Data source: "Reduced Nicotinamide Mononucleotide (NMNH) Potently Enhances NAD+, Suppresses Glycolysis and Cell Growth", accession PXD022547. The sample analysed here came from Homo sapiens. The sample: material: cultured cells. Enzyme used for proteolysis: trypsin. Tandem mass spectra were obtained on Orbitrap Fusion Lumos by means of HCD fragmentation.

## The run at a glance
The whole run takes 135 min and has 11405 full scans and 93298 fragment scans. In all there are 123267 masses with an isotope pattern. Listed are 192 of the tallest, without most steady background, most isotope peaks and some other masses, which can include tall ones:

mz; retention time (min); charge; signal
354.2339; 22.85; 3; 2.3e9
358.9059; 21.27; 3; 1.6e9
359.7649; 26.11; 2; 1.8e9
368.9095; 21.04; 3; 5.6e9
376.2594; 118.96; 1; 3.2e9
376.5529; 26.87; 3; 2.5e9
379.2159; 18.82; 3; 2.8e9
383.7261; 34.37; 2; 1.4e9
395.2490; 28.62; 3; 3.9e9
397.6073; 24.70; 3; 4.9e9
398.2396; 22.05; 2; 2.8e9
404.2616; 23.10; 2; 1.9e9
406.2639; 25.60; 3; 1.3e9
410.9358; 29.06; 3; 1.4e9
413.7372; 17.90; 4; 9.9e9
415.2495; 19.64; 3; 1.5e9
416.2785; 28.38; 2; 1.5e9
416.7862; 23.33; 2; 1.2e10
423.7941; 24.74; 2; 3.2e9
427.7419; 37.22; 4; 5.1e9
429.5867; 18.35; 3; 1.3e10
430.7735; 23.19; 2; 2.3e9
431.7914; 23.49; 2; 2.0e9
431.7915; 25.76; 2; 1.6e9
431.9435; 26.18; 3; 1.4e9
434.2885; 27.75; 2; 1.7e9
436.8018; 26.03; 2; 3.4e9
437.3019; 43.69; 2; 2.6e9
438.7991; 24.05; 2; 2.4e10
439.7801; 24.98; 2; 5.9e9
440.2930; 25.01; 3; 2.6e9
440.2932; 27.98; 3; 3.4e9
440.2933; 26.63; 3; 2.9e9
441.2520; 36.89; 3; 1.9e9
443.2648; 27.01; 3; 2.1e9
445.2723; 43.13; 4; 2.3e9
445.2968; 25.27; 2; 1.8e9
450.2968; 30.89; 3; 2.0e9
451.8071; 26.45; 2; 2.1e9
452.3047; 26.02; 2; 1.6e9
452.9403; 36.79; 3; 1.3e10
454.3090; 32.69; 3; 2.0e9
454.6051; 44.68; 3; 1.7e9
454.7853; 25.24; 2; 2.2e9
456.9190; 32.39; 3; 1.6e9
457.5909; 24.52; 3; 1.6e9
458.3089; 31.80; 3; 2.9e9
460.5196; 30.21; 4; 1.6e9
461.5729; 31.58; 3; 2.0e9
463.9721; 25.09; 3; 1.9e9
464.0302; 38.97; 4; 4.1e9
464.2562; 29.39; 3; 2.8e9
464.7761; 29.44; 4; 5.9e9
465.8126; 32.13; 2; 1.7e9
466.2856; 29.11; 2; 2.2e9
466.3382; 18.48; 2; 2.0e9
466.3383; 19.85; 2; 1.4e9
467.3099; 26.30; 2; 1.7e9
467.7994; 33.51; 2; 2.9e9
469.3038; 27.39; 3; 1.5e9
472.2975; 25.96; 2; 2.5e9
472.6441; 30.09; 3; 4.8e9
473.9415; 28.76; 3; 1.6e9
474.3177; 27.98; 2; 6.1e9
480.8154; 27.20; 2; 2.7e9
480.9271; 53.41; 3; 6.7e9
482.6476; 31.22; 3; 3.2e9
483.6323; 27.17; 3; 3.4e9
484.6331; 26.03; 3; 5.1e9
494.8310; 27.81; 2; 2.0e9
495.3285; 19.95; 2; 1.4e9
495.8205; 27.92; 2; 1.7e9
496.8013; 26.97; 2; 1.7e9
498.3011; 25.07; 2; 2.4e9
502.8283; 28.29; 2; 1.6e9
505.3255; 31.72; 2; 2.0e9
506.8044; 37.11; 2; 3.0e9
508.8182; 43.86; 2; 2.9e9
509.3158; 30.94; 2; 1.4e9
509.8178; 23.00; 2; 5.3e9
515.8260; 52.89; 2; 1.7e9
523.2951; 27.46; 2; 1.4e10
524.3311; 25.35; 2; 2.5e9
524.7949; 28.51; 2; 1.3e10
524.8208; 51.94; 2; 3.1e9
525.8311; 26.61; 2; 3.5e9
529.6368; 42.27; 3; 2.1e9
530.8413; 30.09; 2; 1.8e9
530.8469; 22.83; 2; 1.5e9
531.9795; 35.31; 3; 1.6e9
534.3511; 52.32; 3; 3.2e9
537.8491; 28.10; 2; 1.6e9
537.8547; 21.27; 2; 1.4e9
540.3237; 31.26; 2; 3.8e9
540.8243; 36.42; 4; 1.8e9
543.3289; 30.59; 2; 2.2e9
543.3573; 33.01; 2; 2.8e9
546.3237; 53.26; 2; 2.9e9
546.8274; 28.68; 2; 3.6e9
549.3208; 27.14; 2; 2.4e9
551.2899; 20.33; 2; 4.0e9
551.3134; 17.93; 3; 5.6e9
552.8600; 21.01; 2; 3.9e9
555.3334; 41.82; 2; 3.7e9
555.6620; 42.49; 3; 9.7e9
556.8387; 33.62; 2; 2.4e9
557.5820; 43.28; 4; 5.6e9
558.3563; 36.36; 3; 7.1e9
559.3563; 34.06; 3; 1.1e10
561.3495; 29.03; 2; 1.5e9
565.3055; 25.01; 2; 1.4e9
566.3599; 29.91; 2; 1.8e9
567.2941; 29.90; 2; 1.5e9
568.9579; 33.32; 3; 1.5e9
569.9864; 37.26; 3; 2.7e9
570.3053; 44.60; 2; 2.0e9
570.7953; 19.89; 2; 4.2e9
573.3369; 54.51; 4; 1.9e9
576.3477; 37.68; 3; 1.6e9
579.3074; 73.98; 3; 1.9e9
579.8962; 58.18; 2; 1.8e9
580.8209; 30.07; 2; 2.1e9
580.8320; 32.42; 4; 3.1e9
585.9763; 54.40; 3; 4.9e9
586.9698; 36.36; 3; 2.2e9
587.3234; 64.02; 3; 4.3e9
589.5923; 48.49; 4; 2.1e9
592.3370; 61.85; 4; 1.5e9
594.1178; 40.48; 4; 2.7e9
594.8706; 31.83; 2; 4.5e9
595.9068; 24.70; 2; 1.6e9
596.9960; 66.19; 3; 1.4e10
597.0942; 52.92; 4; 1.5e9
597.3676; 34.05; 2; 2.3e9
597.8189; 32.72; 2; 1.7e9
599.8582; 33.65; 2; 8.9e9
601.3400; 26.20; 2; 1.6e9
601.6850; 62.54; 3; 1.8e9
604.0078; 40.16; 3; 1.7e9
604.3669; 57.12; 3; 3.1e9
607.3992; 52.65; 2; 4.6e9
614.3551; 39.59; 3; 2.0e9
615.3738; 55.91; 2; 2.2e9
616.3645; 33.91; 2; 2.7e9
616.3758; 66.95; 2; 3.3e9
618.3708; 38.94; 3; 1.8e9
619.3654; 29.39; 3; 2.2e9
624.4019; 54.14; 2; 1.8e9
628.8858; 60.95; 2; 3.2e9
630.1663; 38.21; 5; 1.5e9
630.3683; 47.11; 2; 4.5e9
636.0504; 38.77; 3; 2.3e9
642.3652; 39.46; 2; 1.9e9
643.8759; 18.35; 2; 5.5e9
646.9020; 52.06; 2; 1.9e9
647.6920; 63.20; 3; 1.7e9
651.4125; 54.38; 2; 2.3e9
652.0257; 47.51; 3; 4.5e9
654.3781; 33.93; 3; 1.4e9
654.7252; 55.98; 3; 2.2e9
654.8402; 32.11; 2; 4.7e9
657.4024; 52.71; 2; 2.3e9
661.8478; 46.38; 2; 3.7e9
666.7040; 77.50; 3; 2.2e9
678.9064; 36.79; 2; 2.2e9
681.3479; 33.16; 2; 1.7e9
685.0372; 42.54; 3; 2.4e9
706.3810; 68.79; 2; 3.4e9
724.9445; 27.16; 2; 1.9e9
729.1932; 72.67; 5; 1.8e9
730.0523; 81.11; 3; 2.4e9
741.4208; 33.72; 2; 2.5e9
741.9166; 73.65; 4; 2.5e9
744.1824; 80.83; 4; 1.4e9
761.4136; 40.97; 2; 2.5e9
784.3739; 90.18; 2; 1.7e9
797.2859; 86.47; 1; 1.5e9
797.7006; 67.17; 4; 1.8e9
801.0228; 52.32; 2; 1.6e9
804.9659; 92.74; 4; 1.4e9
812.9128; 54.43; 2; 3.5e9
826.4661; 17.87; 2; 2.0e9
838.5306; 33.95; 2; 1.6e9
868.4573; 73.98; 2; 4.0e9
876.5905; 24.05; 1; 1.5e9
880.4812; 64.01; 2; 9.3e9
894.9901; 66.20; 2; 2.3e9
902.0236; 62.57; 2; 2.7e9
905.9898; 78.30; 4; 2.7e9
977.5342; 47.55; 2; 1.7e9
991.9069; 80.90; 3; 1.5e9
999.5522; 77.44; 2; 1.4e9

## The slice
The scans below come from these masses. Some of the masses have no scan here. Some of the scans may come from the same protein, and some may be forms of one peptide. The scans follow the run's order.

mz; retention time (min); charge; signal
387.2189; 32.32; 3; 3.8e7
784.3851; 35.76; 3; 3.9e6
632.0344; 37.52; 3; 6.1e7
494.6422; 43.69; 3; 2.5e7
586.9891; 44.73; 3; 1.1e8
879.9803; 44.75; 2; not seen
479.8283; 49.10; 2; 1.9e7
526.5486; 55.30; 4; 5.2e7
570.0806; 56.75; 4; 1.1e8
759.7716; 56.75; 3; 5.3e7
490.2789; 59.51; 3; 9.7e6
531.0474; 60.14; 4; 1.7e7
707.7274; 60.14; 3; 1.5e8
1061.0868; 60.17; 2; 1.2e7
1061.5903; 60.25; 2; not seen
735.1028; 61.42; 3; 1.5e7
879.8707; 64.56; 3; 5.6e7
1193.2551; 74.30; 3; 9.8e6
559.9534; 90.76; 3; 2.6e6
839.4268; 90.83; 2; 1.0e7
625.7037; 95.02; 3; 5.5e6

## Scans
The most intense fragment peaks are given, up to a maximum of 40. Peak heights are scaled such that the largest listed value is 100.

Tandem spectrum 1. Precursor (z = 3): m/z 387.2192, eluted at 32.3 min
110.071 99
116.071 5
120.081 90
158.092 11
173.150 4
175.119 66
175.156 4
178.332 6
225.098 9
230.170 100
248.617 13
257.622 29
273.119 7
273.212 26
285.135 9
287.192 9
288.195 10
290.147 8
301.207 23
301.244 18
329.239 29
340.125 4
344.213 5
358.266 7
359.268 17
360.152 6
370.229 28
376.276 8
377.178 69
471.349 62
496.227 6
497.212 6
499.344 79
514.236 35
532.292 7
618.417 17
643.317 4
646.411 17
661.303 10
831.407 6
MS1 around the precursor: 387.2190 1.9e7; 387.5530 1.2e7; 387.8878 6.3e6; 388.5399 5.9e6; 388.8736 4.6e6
Candidates, best first: {"(+229.16)-VGLFHSDR": "confident, 99%"}
From: Polyhomeotic-like protein 2 (PHC2, Q8IXK0)
Fragment annotation:
mz,ion
175.119,y(1)
290.147,y(2)
377.178,y(3)
514.236,y(4)
257.622,y(4)(2+)
661.303,y(5)
831.407,y(7)
329.239,b(1)
499.344,b(3)
646.411,b(4)
158.092,y(1)-NH3
273.119,y(2)-NH3
360.152,y(3)-NH3
496.227,y(4)-H2O
497.212,y(4)-NH3
248.617,y(4)-H2O(2+)
301.244,a(1)
358.266,a(2)
471.349,a(3)
618.417,a(4)
225.098,HS internal
285.135,FH internal
340.125,HSD internal
110.071,imm. H
120.081,imm. F
230.170,tag ion

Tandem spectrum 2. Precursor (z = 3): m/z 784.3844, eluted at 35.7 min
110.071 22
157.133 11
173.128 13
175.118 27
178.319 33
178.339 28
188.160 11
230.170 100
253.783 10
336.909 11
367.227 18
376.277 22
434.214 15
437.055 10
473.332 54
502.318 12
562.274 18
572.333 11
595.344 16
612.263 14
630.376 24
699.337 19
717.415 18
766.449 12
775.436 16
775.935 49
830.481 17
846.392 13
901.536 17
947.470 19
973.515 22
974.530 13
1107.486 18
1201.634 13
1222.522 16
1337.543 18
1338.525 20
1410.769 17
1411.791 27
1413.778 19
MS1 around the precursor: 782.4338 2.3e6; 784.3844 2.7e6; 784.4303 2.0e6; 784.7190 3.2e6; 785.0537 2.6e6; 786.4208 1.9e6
Candidates, best first: {"SGK(+229.16)QSIAIDDC(+57.02)TFHQC(+57.02)VR": "confident, 99%"}
From: AP-2 complex subunit mu (AP2M1, Q96CW1)
Fragment annotation:
mz,ion
175.118,y(1)
434.214,y(3)
562.274,y(4)
699.337,y(5)
846.392,y(6)
947.470,y(7)
1107.486,y(8)
1222.522,y(9)
1337.543,y(10)
502.318,b(3)
630.376,b(4)
717.415,b(5)
830.481,b(6)
901.536,b(7)
110.071,imm. H
230.170,tag ion

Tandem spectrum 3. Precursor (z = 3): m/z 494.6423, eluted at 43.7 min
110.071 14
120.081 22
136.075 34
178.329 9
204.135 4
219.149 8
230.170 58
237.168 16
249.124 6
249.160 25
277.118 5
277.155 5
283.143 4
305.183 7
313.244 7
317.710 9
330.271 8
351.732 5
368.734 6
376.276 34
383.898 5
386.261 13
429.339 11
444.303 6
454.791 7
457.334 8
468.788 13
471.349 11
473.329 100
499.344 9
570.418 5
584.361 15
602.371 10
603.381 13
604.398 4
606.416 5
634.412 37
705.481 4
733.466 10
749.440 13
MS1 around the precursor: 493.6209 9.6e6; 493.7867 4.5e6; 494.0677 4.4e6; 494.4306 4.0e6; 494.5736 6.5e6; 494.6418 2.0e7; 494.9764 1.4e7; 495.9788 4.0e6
Candidates, best first: {"YLK(+229.16)VFEPK(+229.16)": "confident, 99%"}
From: AP-2 complex subunit mu (AP2M1, Q96CW1)
Fragment annotation:
mz,ion
376.276,y(1)
473.329,y(2)
237.168,y(2)(2+)
602.371,y(3)
749.440,y(4)
603.381,y(6)(2+)
277.155,b(2)
634.412,b(3)
317.710,b(3)(2+)
584.361,y(3)-H2O
249.160,a(2)
606.416,a(3)
249.124,FE-CO internal
277.118,FE internal
429.339,K(+229.16)V-CO internal
457.334,K(+229.16)V internal
471.349,LK(+229.16) internal
570.418,LK(+229.16)V internal
120.081,imm. F
136.075,imm. Y
230.170,tag ion

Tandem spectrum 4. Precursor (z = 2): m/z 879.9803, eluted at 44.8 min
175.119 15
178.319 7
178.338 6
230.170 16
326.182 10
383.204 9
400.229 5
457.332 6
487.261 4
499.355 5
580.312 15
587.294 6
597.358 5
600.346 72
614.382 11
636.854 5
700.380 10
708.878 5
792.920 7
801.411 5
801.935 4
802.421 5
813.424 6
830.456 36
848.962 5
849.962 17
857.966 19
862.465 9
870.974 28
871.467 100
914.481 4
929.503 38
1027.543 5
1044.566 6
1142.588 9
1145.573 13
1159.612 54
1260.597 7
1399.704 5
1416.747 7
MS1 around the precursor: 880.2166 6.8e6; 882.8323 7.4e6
Candidates, best first: {"(+229.16)-LRDTDTLDLSGPAR": "confident, 99%"}
From: Pre-mRNA-splicing factor ATP-dependent RNA helicase DHX16 (DHX16, O60231)
Fragment annotation:
mz,ion
175.119,y(1)
400.229,y(4)
487.261,y(5)
600.346,y(6)
929.503,y(9)
1145.573,y(11)
1260.597,y(12)
499.355,b(2)
614.382,b(3)
830.456,b(5)
1159.612,b(8)
580.312,b(8)(2+)
636.854,b(9)(2+)
1416.747,b(11)
708.878,b(11)(2+)
792.920,b(13)(2+)
326.182,y(3)-NH3
383.204,y(4)-NH3
597.358,b(3)-NH3
813.424,b(5)-NH3
914.481,b(6)-NH3
1142.588,b(8)-NH3
870.974,precursor-H2O(2+)
871.467,precursor-NH3(2+)
230.170,tag ion

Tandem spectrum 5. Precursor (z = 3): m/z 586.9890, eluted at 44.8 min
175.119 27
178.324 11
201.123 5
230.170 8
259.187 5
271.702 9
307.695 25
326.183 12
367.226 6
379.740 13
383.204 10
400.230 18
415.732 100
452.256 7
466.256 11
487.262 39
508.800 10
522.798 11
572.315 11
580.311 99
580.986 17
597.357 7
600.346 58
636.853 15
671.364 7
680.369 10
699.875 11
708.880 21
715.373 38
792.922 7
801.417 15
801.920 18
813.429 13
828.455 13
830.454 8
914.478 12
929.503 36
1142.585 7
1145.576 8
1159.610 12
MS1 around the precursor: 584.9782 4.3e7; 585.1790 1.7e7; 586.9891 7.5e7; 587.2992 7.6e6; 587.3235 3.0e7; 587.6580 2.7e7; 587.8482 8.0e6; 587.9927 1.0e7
The same neutral mass as scan 4, in a different charge state and at about the same time. Shared peaks include that scan's b(11)(2+), b(13)(2+), y(1), y(4), y(5), y(6), y(9) and y(11).
Candidates, best first: {"(+229.16)-LRDTDTLDLSGPAR": "confident, 99%"}
From: Pre-mRNA-splicing factor ATP-dependent RNA helicase DHX16 (DHX16, O60231)
Fragment annotation:
mz,ion
175.119,y(1)
400.230,y(4)
487.262,y(5)
600.346,y(6)
715.373,y(7)
828.455,y(8)
929.503,y(9)
1145.576,y(11)
307.695,b(3)(2+)
830.454,b(5)
415.732,b(5)(2+)
466.256,b(6)(2+)
522.798,b(7)(2+)
1159.610,b(8)
580.311,b(8)(2+)
636.853,b(9)(2+)
680.369,b(10)(2+)
708.880,b(11)(2+)
792.922,b(13)(2+)
326.183,y(3)-NH3
383.204,y(4)-NH3
597.357,b(3)-NH3
813.429,b(5)-NH3
914.478,b(6)-NH3
1142.585,b(8)-NH3
671.364,b(10)-H2O(2+)
699.875,b(11)-H2O(2+)
580.986,precursor-H2O(3+)
201.123,LS internal
230.170,tag ion

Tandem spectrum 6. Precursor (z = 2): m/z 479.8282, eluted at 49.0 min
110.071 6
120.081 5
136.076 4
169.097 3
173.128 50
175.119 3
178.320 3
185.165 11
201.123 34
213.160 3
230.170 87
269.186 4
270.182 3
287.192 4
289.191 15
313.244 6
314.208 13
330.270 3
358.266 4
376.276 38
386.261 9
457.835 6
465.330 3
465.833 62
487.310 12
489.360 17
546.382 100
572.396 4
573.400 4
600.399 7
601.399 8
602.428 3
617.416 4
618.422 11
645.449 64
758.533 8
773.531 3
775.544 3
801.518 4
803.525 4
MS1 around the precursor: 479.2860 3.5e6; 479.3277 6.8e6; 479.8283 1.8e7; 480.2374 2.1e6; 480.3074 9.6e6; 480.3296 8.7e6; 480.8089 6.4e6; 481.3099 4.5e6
Candidates, best first: {"SLIVGLK(+229.16)": "confident, 98%"}
From: Protein-glutamine gamma-glutamyltransferase 2 (TGM2, P21980)
Fragment annotation:
mz,ion
376.276,y(1)
489.360,y(2)
546.382,y(3)
645.449,y(4)
758.533,y(5)
201.123,b(2)
314.208,b(3)
358.266,y(1)-H2O
173.128,a(2)
185.165,IV-CO internal
213.160,IV internal
270.182,IVG internal
230.170,tag ion

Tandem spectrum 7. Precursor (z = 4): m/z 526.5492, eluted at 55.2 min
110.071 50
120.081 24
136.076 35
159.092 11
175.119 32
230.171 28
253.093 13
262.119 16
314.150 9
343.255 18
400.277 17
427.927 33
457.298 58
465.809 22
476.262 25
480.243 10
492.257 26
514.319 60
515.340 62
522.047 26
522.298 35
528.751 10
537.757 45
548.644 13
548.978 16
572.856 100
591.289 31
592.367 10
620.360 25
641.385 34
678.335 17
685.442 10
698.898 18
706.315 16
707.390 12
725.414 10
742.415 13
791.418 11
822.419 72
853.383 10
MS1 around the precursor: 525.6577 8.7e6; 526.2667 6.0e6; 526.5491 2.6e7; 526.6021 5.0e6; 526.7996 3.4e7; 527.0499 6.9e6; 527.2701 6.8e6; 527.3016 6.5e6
Candidates, best first: {"(+229.16)-LNYSDHDVIK(+229.16)WVR": "confident, 99%"}
From: AP-2 complex subunit mu (AP2M1, Q96CW1)
Fragment annotation:
mz,ion
175.119,y(1)
465.809,y(5)(2+)
515.340,y(6)(2+)
572.856,y(7)(2+)
641.385,y(8)(2+)
427.927,y(8)(3+)
698.898,y(9)(2+)
742.415,y(10)(2+)
343.255,b(1)
457.298,b(2)
620.360,b(3)
707.390,b(4)
822.419,b(5)
480.243,b(6)(2+)
537.757,b(7)(2+)
548.644,b(10)(3+)
528.751,b(7)-H2O(2+)
592.367,a(3)
522.047,precursor-H2O(4+)
522.298,precursor-NH3(4+)
253.093,DH internal
685.442,DVIK(+229.16) internal
110.071,imm. H
136.076,imm. Y
159.092,imm. W
230.171,tag ion
548.978,b(10)(3+) 13C

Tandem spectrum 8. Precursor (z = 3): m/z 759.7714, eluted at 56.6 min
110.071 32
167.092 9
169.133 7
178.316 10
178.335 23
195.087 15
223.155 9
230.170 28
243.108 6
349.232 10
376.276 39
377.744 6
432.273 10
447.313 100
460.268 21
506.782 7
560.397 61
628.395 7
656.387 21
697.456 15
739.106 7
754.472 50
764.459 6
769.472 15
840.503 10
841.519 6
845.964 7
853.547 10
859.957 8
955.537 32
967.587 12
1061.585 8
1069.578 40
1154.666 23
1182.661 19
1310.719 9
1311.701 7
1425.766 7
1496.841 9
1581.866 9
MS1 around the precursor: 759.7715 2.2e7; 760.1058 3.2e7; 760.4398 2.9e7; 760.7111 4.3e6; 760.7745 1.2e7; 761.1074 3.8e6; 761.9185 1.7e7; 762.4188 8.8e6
Candidates, best first: {"RFGVPVIADGGIQNVGHIAK(+229.16)": "confident, 99%"}
From: Inosine-5'-monophosphate dehydrogenase 2 (IMPDH2, P12268)
Fragment annotation:
mz,ion
376.276,y(1)
447.313,y(2)
560.397,y(3)
697.456,y(4)
349.232,y(4)(2+)
754.472,y(5)
377.744,y(5)(2+)
853.547,y(6)
967.587,y(7)
460.268,b(4)
656.387,b(6)
769.472,b(7)
840.503,b(8)
955.537,b(9)
506.782,b(10)(2+)
1069.578,b(11)
1182.661,b(12)
1310.719,b(13)
432.273,a(4)
628.395,a(6)
1154.666,a(12)
167.092,GH-CO internal
195.087,GH internal
243.108,QN internal
110.071,imm. H
230.170,tag ion

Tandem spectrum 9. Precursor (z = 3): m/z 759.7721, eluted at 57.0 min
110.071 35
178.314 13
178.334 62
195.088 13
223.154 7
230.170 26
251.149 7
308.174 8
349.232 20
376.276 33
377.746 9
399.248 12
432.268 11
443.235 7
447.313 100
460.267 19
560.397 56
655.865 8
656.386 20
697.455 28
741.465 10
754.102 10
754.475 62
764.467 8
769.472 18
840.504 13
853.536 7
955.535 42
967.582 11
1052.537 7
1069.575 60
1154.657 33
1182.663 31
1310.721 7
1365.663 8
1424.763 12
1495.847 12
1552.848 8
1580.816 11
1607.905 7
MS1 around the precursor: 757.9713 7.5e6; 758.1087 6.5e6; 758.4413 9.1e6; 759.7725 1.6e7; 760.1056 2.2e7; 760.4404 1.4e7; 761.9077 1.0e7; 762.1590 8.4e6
The same precursor as scan 8 and at about the same time. Recurring here: scan 8's y(1), y(2), y(3), y(4), y(4)(2+), y(5), y(5)(2+) and y(7).
Candidates, best first: {"RFGVPVIADGGIQNVGHIAK(+229.16)": "confident, 99%"}
From: Inosine-5'-monophosphate dehydrogenase 2 (IMPDH2, P12268)
Fragment annotation:
mz,ion
376.276,y(1)
447.313,y(2)
560.397,y(3)
697.455,y(4)
349.232,y(4)(2+)
754.475,y(5)
377.746,y(5)(2+)
967.582,y(7)
460.267,b(4)
656.386,b(6)
769.472,b(7)
840.504,b(8)
955.535,b(9)
1069.575,b(11)
1182.663,b(12)
1310.721,b(13)
655.865,b(13)(2+)
1424.763,b(14)
754.102,precursor-NH3(3+)
195.088,GH internal
223.154,HI-CO internal
251.149,HI internal
308.174,GHI internal
110.071,imm. H
230.170,tag ion

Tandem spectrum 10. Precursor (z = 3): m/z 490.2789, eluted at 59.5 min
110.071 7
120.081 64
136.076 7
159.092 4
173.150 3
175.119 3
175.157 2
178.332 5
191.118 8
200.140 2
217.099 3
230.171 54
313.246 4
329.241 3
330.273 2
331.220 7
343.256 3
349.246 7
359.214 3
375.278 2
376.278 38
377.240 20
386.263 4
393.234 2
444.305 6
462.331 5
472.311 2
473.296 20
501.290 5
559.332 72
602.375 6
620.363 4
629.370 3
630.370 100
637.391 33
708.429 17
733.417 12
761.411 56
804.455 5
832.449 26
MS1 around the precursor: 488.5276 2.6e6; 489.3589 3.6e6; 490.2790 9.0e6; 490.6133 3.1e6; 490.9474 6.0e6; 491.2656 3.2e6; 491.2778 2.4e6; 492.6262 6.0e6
Candidates, best first: {"(+229.16)-TLDAMAFNK(+229.16)": "confident, 99%"}
From: Beta-hexosaminidase subunit beta (HEXB, P07686)
Fragment annotation:
mz,ion
376.278,y(1)
637.391,y(3)
708.429,y(4)
331.220,b(1)
444.305,b(2)
559.332,b(3)
630.370,b(4)
761.411,b(5)
832.449,b(6)
472.311,y(2)-H2O
473.296,y(2)-NH3
620.363,y(3)-NH3
602.375,a(4)
733.417,a(5)
804.455,a(6)
120.081,imm. F
230.171,tag ion

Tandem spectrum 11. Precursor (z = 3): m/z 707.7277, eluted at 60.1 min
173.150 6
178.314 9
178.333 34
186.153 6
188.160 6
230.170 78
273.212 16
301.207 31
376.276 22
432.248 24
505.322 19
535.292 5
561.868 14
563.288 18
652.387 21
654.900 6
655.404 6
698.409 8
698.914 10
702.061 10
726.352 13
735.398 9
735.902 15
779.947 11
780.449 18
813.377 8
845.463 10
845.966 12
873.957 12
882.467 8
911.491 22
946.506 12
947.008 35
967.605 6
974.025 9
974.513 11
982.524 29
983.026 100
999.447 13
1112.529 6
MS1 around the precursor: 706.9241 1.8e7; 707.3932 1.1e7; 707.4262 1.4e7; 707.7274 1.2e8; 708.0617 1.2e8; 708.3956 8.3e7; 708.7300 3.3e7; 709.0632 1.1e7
Candidates, best first: {"(+229.16)-AMMYSGELK(+229.16)FEK(+229.16)": "confident, 99%"}
From: Inosine-5'-monophosphate dehydrogenase 2 (IMPDH2, P12268)
Fragment annotation:
mz,ion
376.276,y(1)
505.322,y(2)
652.387,y(3)
561.868,y(5)(2+)
654.900,y(7)(2+)
698.409,y(8)(2+)
779.947,y(9)(2+)
845.463,y(10)(2+)
301.207,b(1)
432.248,b(2)
563.288,b(3)
726.352,b(4)
813.377,b(5)
999.447,b(7)
1112.529,b(8)
735.398,b(9)(2+)
273.212,a(1)
535.292,a(3)
230.170,tag ion
655.404,y(7)(2+) 13C
698.914,y(8)(2+) 13C
735.902,b(9)(2+) 13C
780.449,y(9)(2+) 13C
845.966,y(10)(2+) 13C

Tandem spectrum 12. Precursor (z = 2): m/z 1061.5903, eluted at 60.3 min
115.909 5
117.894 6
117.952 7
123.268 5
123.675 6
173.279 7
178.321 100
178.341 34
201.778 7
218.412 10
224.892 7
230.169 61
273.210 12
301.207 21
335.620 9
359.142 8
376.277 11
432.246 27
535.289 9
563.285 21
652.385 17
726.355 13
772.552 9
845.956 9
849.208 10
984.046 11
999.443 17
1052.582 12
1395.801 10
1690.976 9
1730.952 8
Candidates, best first: {"(+229.16)-AMMYSGELK(+229.16)FEK(+229.16) at M+1": "confident, 99%"}
From: Inosine-5'-monophosphate dehydrogenase 2 (IMPDH2, P12268)
Fragment annotation:
mz,ion
376.277,y(1)
652.385,y(3)
301.207,b(1)
432.246,b(2)
563.285,b(3)
726.355,b(4)
999.443,b(7)
273.210,a(1)
535.289,a(3)
1052.582,precursor-NH3(2+)
230.169,tag ion

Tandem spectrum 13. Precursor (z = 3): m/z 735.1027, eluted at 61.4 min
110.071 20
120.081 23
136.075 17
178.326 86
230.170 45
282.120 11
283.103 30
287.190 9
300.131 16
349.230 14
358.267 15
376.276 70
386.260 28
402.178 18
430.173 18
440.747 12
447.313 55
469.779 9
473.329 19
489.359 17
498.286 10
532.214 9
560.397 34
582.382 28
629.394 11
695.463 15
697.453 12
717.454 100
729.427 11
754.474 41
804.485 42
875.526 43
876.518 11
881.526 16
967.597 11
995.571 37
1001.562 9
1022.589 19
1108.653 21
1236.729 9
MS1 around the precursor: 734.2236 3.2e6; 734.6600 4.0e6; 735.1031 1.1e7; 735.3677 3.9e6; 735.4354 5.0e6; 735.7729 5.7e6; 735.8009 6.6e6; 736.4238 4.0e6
Relative to scan 8, this peptide measures about 74.01 Da lighter. Recurring here: scan 8's y(1), y(2), y(3), y(4), y(4)(2+), y(5) and y(7). Shifted by that mass: scan 8's b(4) to 386.260 (b(2) here), b(6) to 582.382 (b(4) here), b(7) to 695.463 (b(5) here), b(9) to 881.526 (b(7) here), b(11) to 995.571 (b(9) here).
Candidates, best first: {"(+229.16)-GVPVIADGGIQNVGHIAK(+229.16)": "confident, 99%"}
From: Inosine-5'-monophosphate dehydrogenase 2 (IMPDH2, P12268)
Fragment annotation:
mz,ion
376.276,y(1)
447.313,y(2)
560.397,y(3)
697.453,y(4)
349.230,y(4)(2+)
754.474,y(5)
967.597,y(7)
287.190,b(1)
386.260,b(2)
582.382,b(4)
695.463,b(5)
881.526,b(7)
995.571,b(9)
1108.653,b(10)
1236.729,b(11)
358.267,a(2)
729.427,precursor-NH3(3+)
110.071,imm. H
230.170,tag ion

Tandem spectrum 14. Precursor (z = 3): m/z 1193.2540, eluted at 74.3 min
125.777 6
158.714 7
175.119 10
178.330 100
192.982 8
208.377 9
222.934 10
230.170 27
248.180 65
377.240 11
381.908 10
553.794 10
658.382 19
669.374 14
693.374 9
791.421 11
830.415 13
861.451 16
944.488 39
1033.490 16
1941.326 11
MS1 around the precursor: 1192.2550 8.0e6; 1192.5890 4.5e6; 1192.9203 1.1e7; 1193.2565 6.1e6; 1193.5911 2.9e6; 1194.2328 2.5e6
Candidates, best first: no confident match

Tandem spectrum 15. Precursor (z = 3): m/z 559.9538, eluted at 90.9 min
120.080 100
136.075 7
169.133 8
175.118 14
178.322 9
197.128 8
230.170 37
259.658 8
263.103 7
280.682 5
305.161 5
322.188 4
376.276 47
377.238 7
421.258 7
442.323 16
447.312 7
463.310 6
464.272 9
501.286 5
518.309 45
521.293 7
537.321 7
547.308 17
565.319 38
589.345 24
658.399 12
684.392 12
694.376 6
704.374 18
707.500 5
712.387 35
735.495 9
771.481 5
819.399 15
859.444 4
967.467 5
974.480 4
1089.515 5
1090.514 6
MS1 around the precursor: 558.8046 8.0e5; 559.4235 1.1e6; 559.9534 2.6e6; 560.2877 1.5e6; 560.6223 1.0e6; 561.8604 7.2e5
Candidates, best first: {"(+229.16)-FSTFFDDAPVFR": "confident, 99%"}
From: Pre-mRNA-splicing factor ATP-dependent RNA helicase DHX16 (DHX16, O60231)
Fragment annotation:
mz,ion
175.118,y(1)
322.188,y(2)
421.258,y(3)
518.309,y(4)
259.658,y(4)(2+)
589.345,y(5)
704.374,y(6)
819.399,y(7)
377.238,b(1)
464.272,b(2)
565.319,b(3)
712.387,b(4)
859.444,b(5)
974.480,b(6)
1089.515,b(7)
305.161,y(2)-NH3
501.286,y(4)-NH3
547.308,b(3)-H2O
694.376,b(4)-H2O
537.321,a(3)
684.392,a(4)
169.133,PV-CO internal
197.128,PV internal
263.103,FD internal
120.080,imm. F
230.170,tag ion
1090.514,b(7) 13C

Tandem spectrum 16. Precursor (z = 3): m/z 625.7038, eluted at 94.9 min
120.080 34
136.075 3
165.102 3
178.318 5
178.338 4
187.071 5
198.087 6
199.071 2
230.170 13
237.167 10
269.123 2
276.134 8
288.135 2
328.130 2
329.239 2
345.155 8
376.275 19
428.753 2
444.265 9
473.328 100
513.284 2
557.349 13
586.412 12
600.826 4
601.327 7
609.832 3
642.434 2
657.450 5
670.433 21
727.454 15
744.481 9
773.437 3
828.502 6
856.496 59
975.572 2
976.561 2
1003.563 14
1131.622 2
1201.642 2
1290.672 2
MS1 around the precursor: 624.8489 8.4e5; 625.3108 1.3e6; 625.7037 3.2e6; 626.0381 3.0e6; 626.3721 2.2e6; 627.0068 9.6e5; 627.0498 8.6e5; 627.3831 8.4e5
Candidates, best first: {"(+229.16)-VDLLGEFQSALPK(+229.16)": "confident, 99%"}
From: Interferon-stimulated 20 kDa exonuclease-like 2 (ISG20L2, Q9H9L3)
Fragment annotation:
mz,ion
376.275,y(1)
473.328,y(2)
237.167,y(2)(2+)
586.412,y(3)
657.450,y(4)
744.481,y(5)
329.239,b(1)
444.265,b(2)
557.349,b(3)
670.433,b(4)
727.454,b(5)
856.496,b(6)
1003.563,b(7)
1131.622,b(8)
642.434,a(4)
828.502,a(6)
975.572,a(7)
187.071,GE internal
276.134,FQ internal
120.080,imm. F
230.170,tag ion

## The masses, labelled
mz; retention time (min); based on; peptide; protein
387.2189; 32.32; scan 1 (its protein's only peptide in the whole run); (+229.16)-VGLFHSDR; PHC2 (rests on one peptide)
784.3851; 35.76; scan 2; SGK(+229.16)QSIAIDDC(+57.02)TFHQC(+57.02)VR; AP2M1
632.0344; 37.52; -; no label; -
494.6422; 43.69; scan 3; YLK(+229.16)VFEPK(+229.16); AP2M1
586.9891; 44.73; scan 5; (+229.16)-LRDTDTLDLSGPAR; DHX16
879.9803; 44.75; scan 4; (+229.16)-LRDTDTLDLSGPAR; DHX16
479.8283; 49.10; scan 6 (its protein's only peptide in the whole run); SLIVGLK(+229.16); TGM2 (rests on one peptide)
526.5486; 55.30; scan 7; (+229.16)-LNYSDHDVIK(+229.16)WVR; AP2M1
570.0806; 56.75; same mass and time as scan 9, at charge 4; RFGVPVIADGGIQNVGHIAK(+229.16); IMPDH2
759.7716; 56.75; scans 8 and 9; RFGVPVIADGGIQNVGHIAK(+229.16); IMPDH2
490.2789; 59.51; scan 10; (+229.16)-TLDAMAFNK(+229.16); HEXB
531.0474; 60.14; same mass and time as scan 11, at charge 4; (+229.16)-AMMYSGELK(+229.16)FEK(+229.16); IMPDH2
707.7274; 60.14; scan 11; (+229.16)-AMMYSGELK(+229.16)FEK(+229.16); IMPDH2
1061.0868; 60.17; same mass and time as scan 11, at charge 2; (+229.16)-AMMYSGELK(+229.16)FEK(+229.16); IMPDH2
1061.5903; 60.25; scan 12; (+229.16)-AMMYSGELK(+229.16)FEK(+229.16) at M+1; IMPDH2
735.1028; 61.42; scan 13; (+229.16)-GVPVIADGGIQNVGHIAK(+229.16); IMPDH2
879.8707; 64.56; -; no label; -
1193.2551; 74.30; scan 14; no label; -
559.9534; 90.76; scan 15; (+229.16)-FSTFFDDAPVFR; DHX16
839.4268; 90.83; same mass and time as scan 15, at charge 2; (+229.16)-FSTFFDDAPVFR; DHX16
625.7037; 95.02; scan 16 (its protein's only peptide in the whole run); (+229.16)-VDLLGEFQSALPK(+229.16); ISG20L2 (rests on one peptide)

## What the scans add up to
- Scans 2, 3 and 7: 3 peptides of AP-2 complex subunit mu (AP2M1, Q96CW1). These scans cover residues 236-253 and 403-423 of its 435 residues.
- Scans 4, 5 and 15: 2 peptides of Pre-mRNA-splicing factor ATP-dependent RNA helicase DHX16 (DHX16, O60231). These scans cover residues 47-60 and 560-571 of its 1041 residues.
- Scans 8, 9, 11, 12 and 13: 3 peptides of Inosine-5'-monophosphate dehydrogenase 2 (IMPDH2, P12268). These scans cover residues 356-375 and 481-492 of its 514 residues.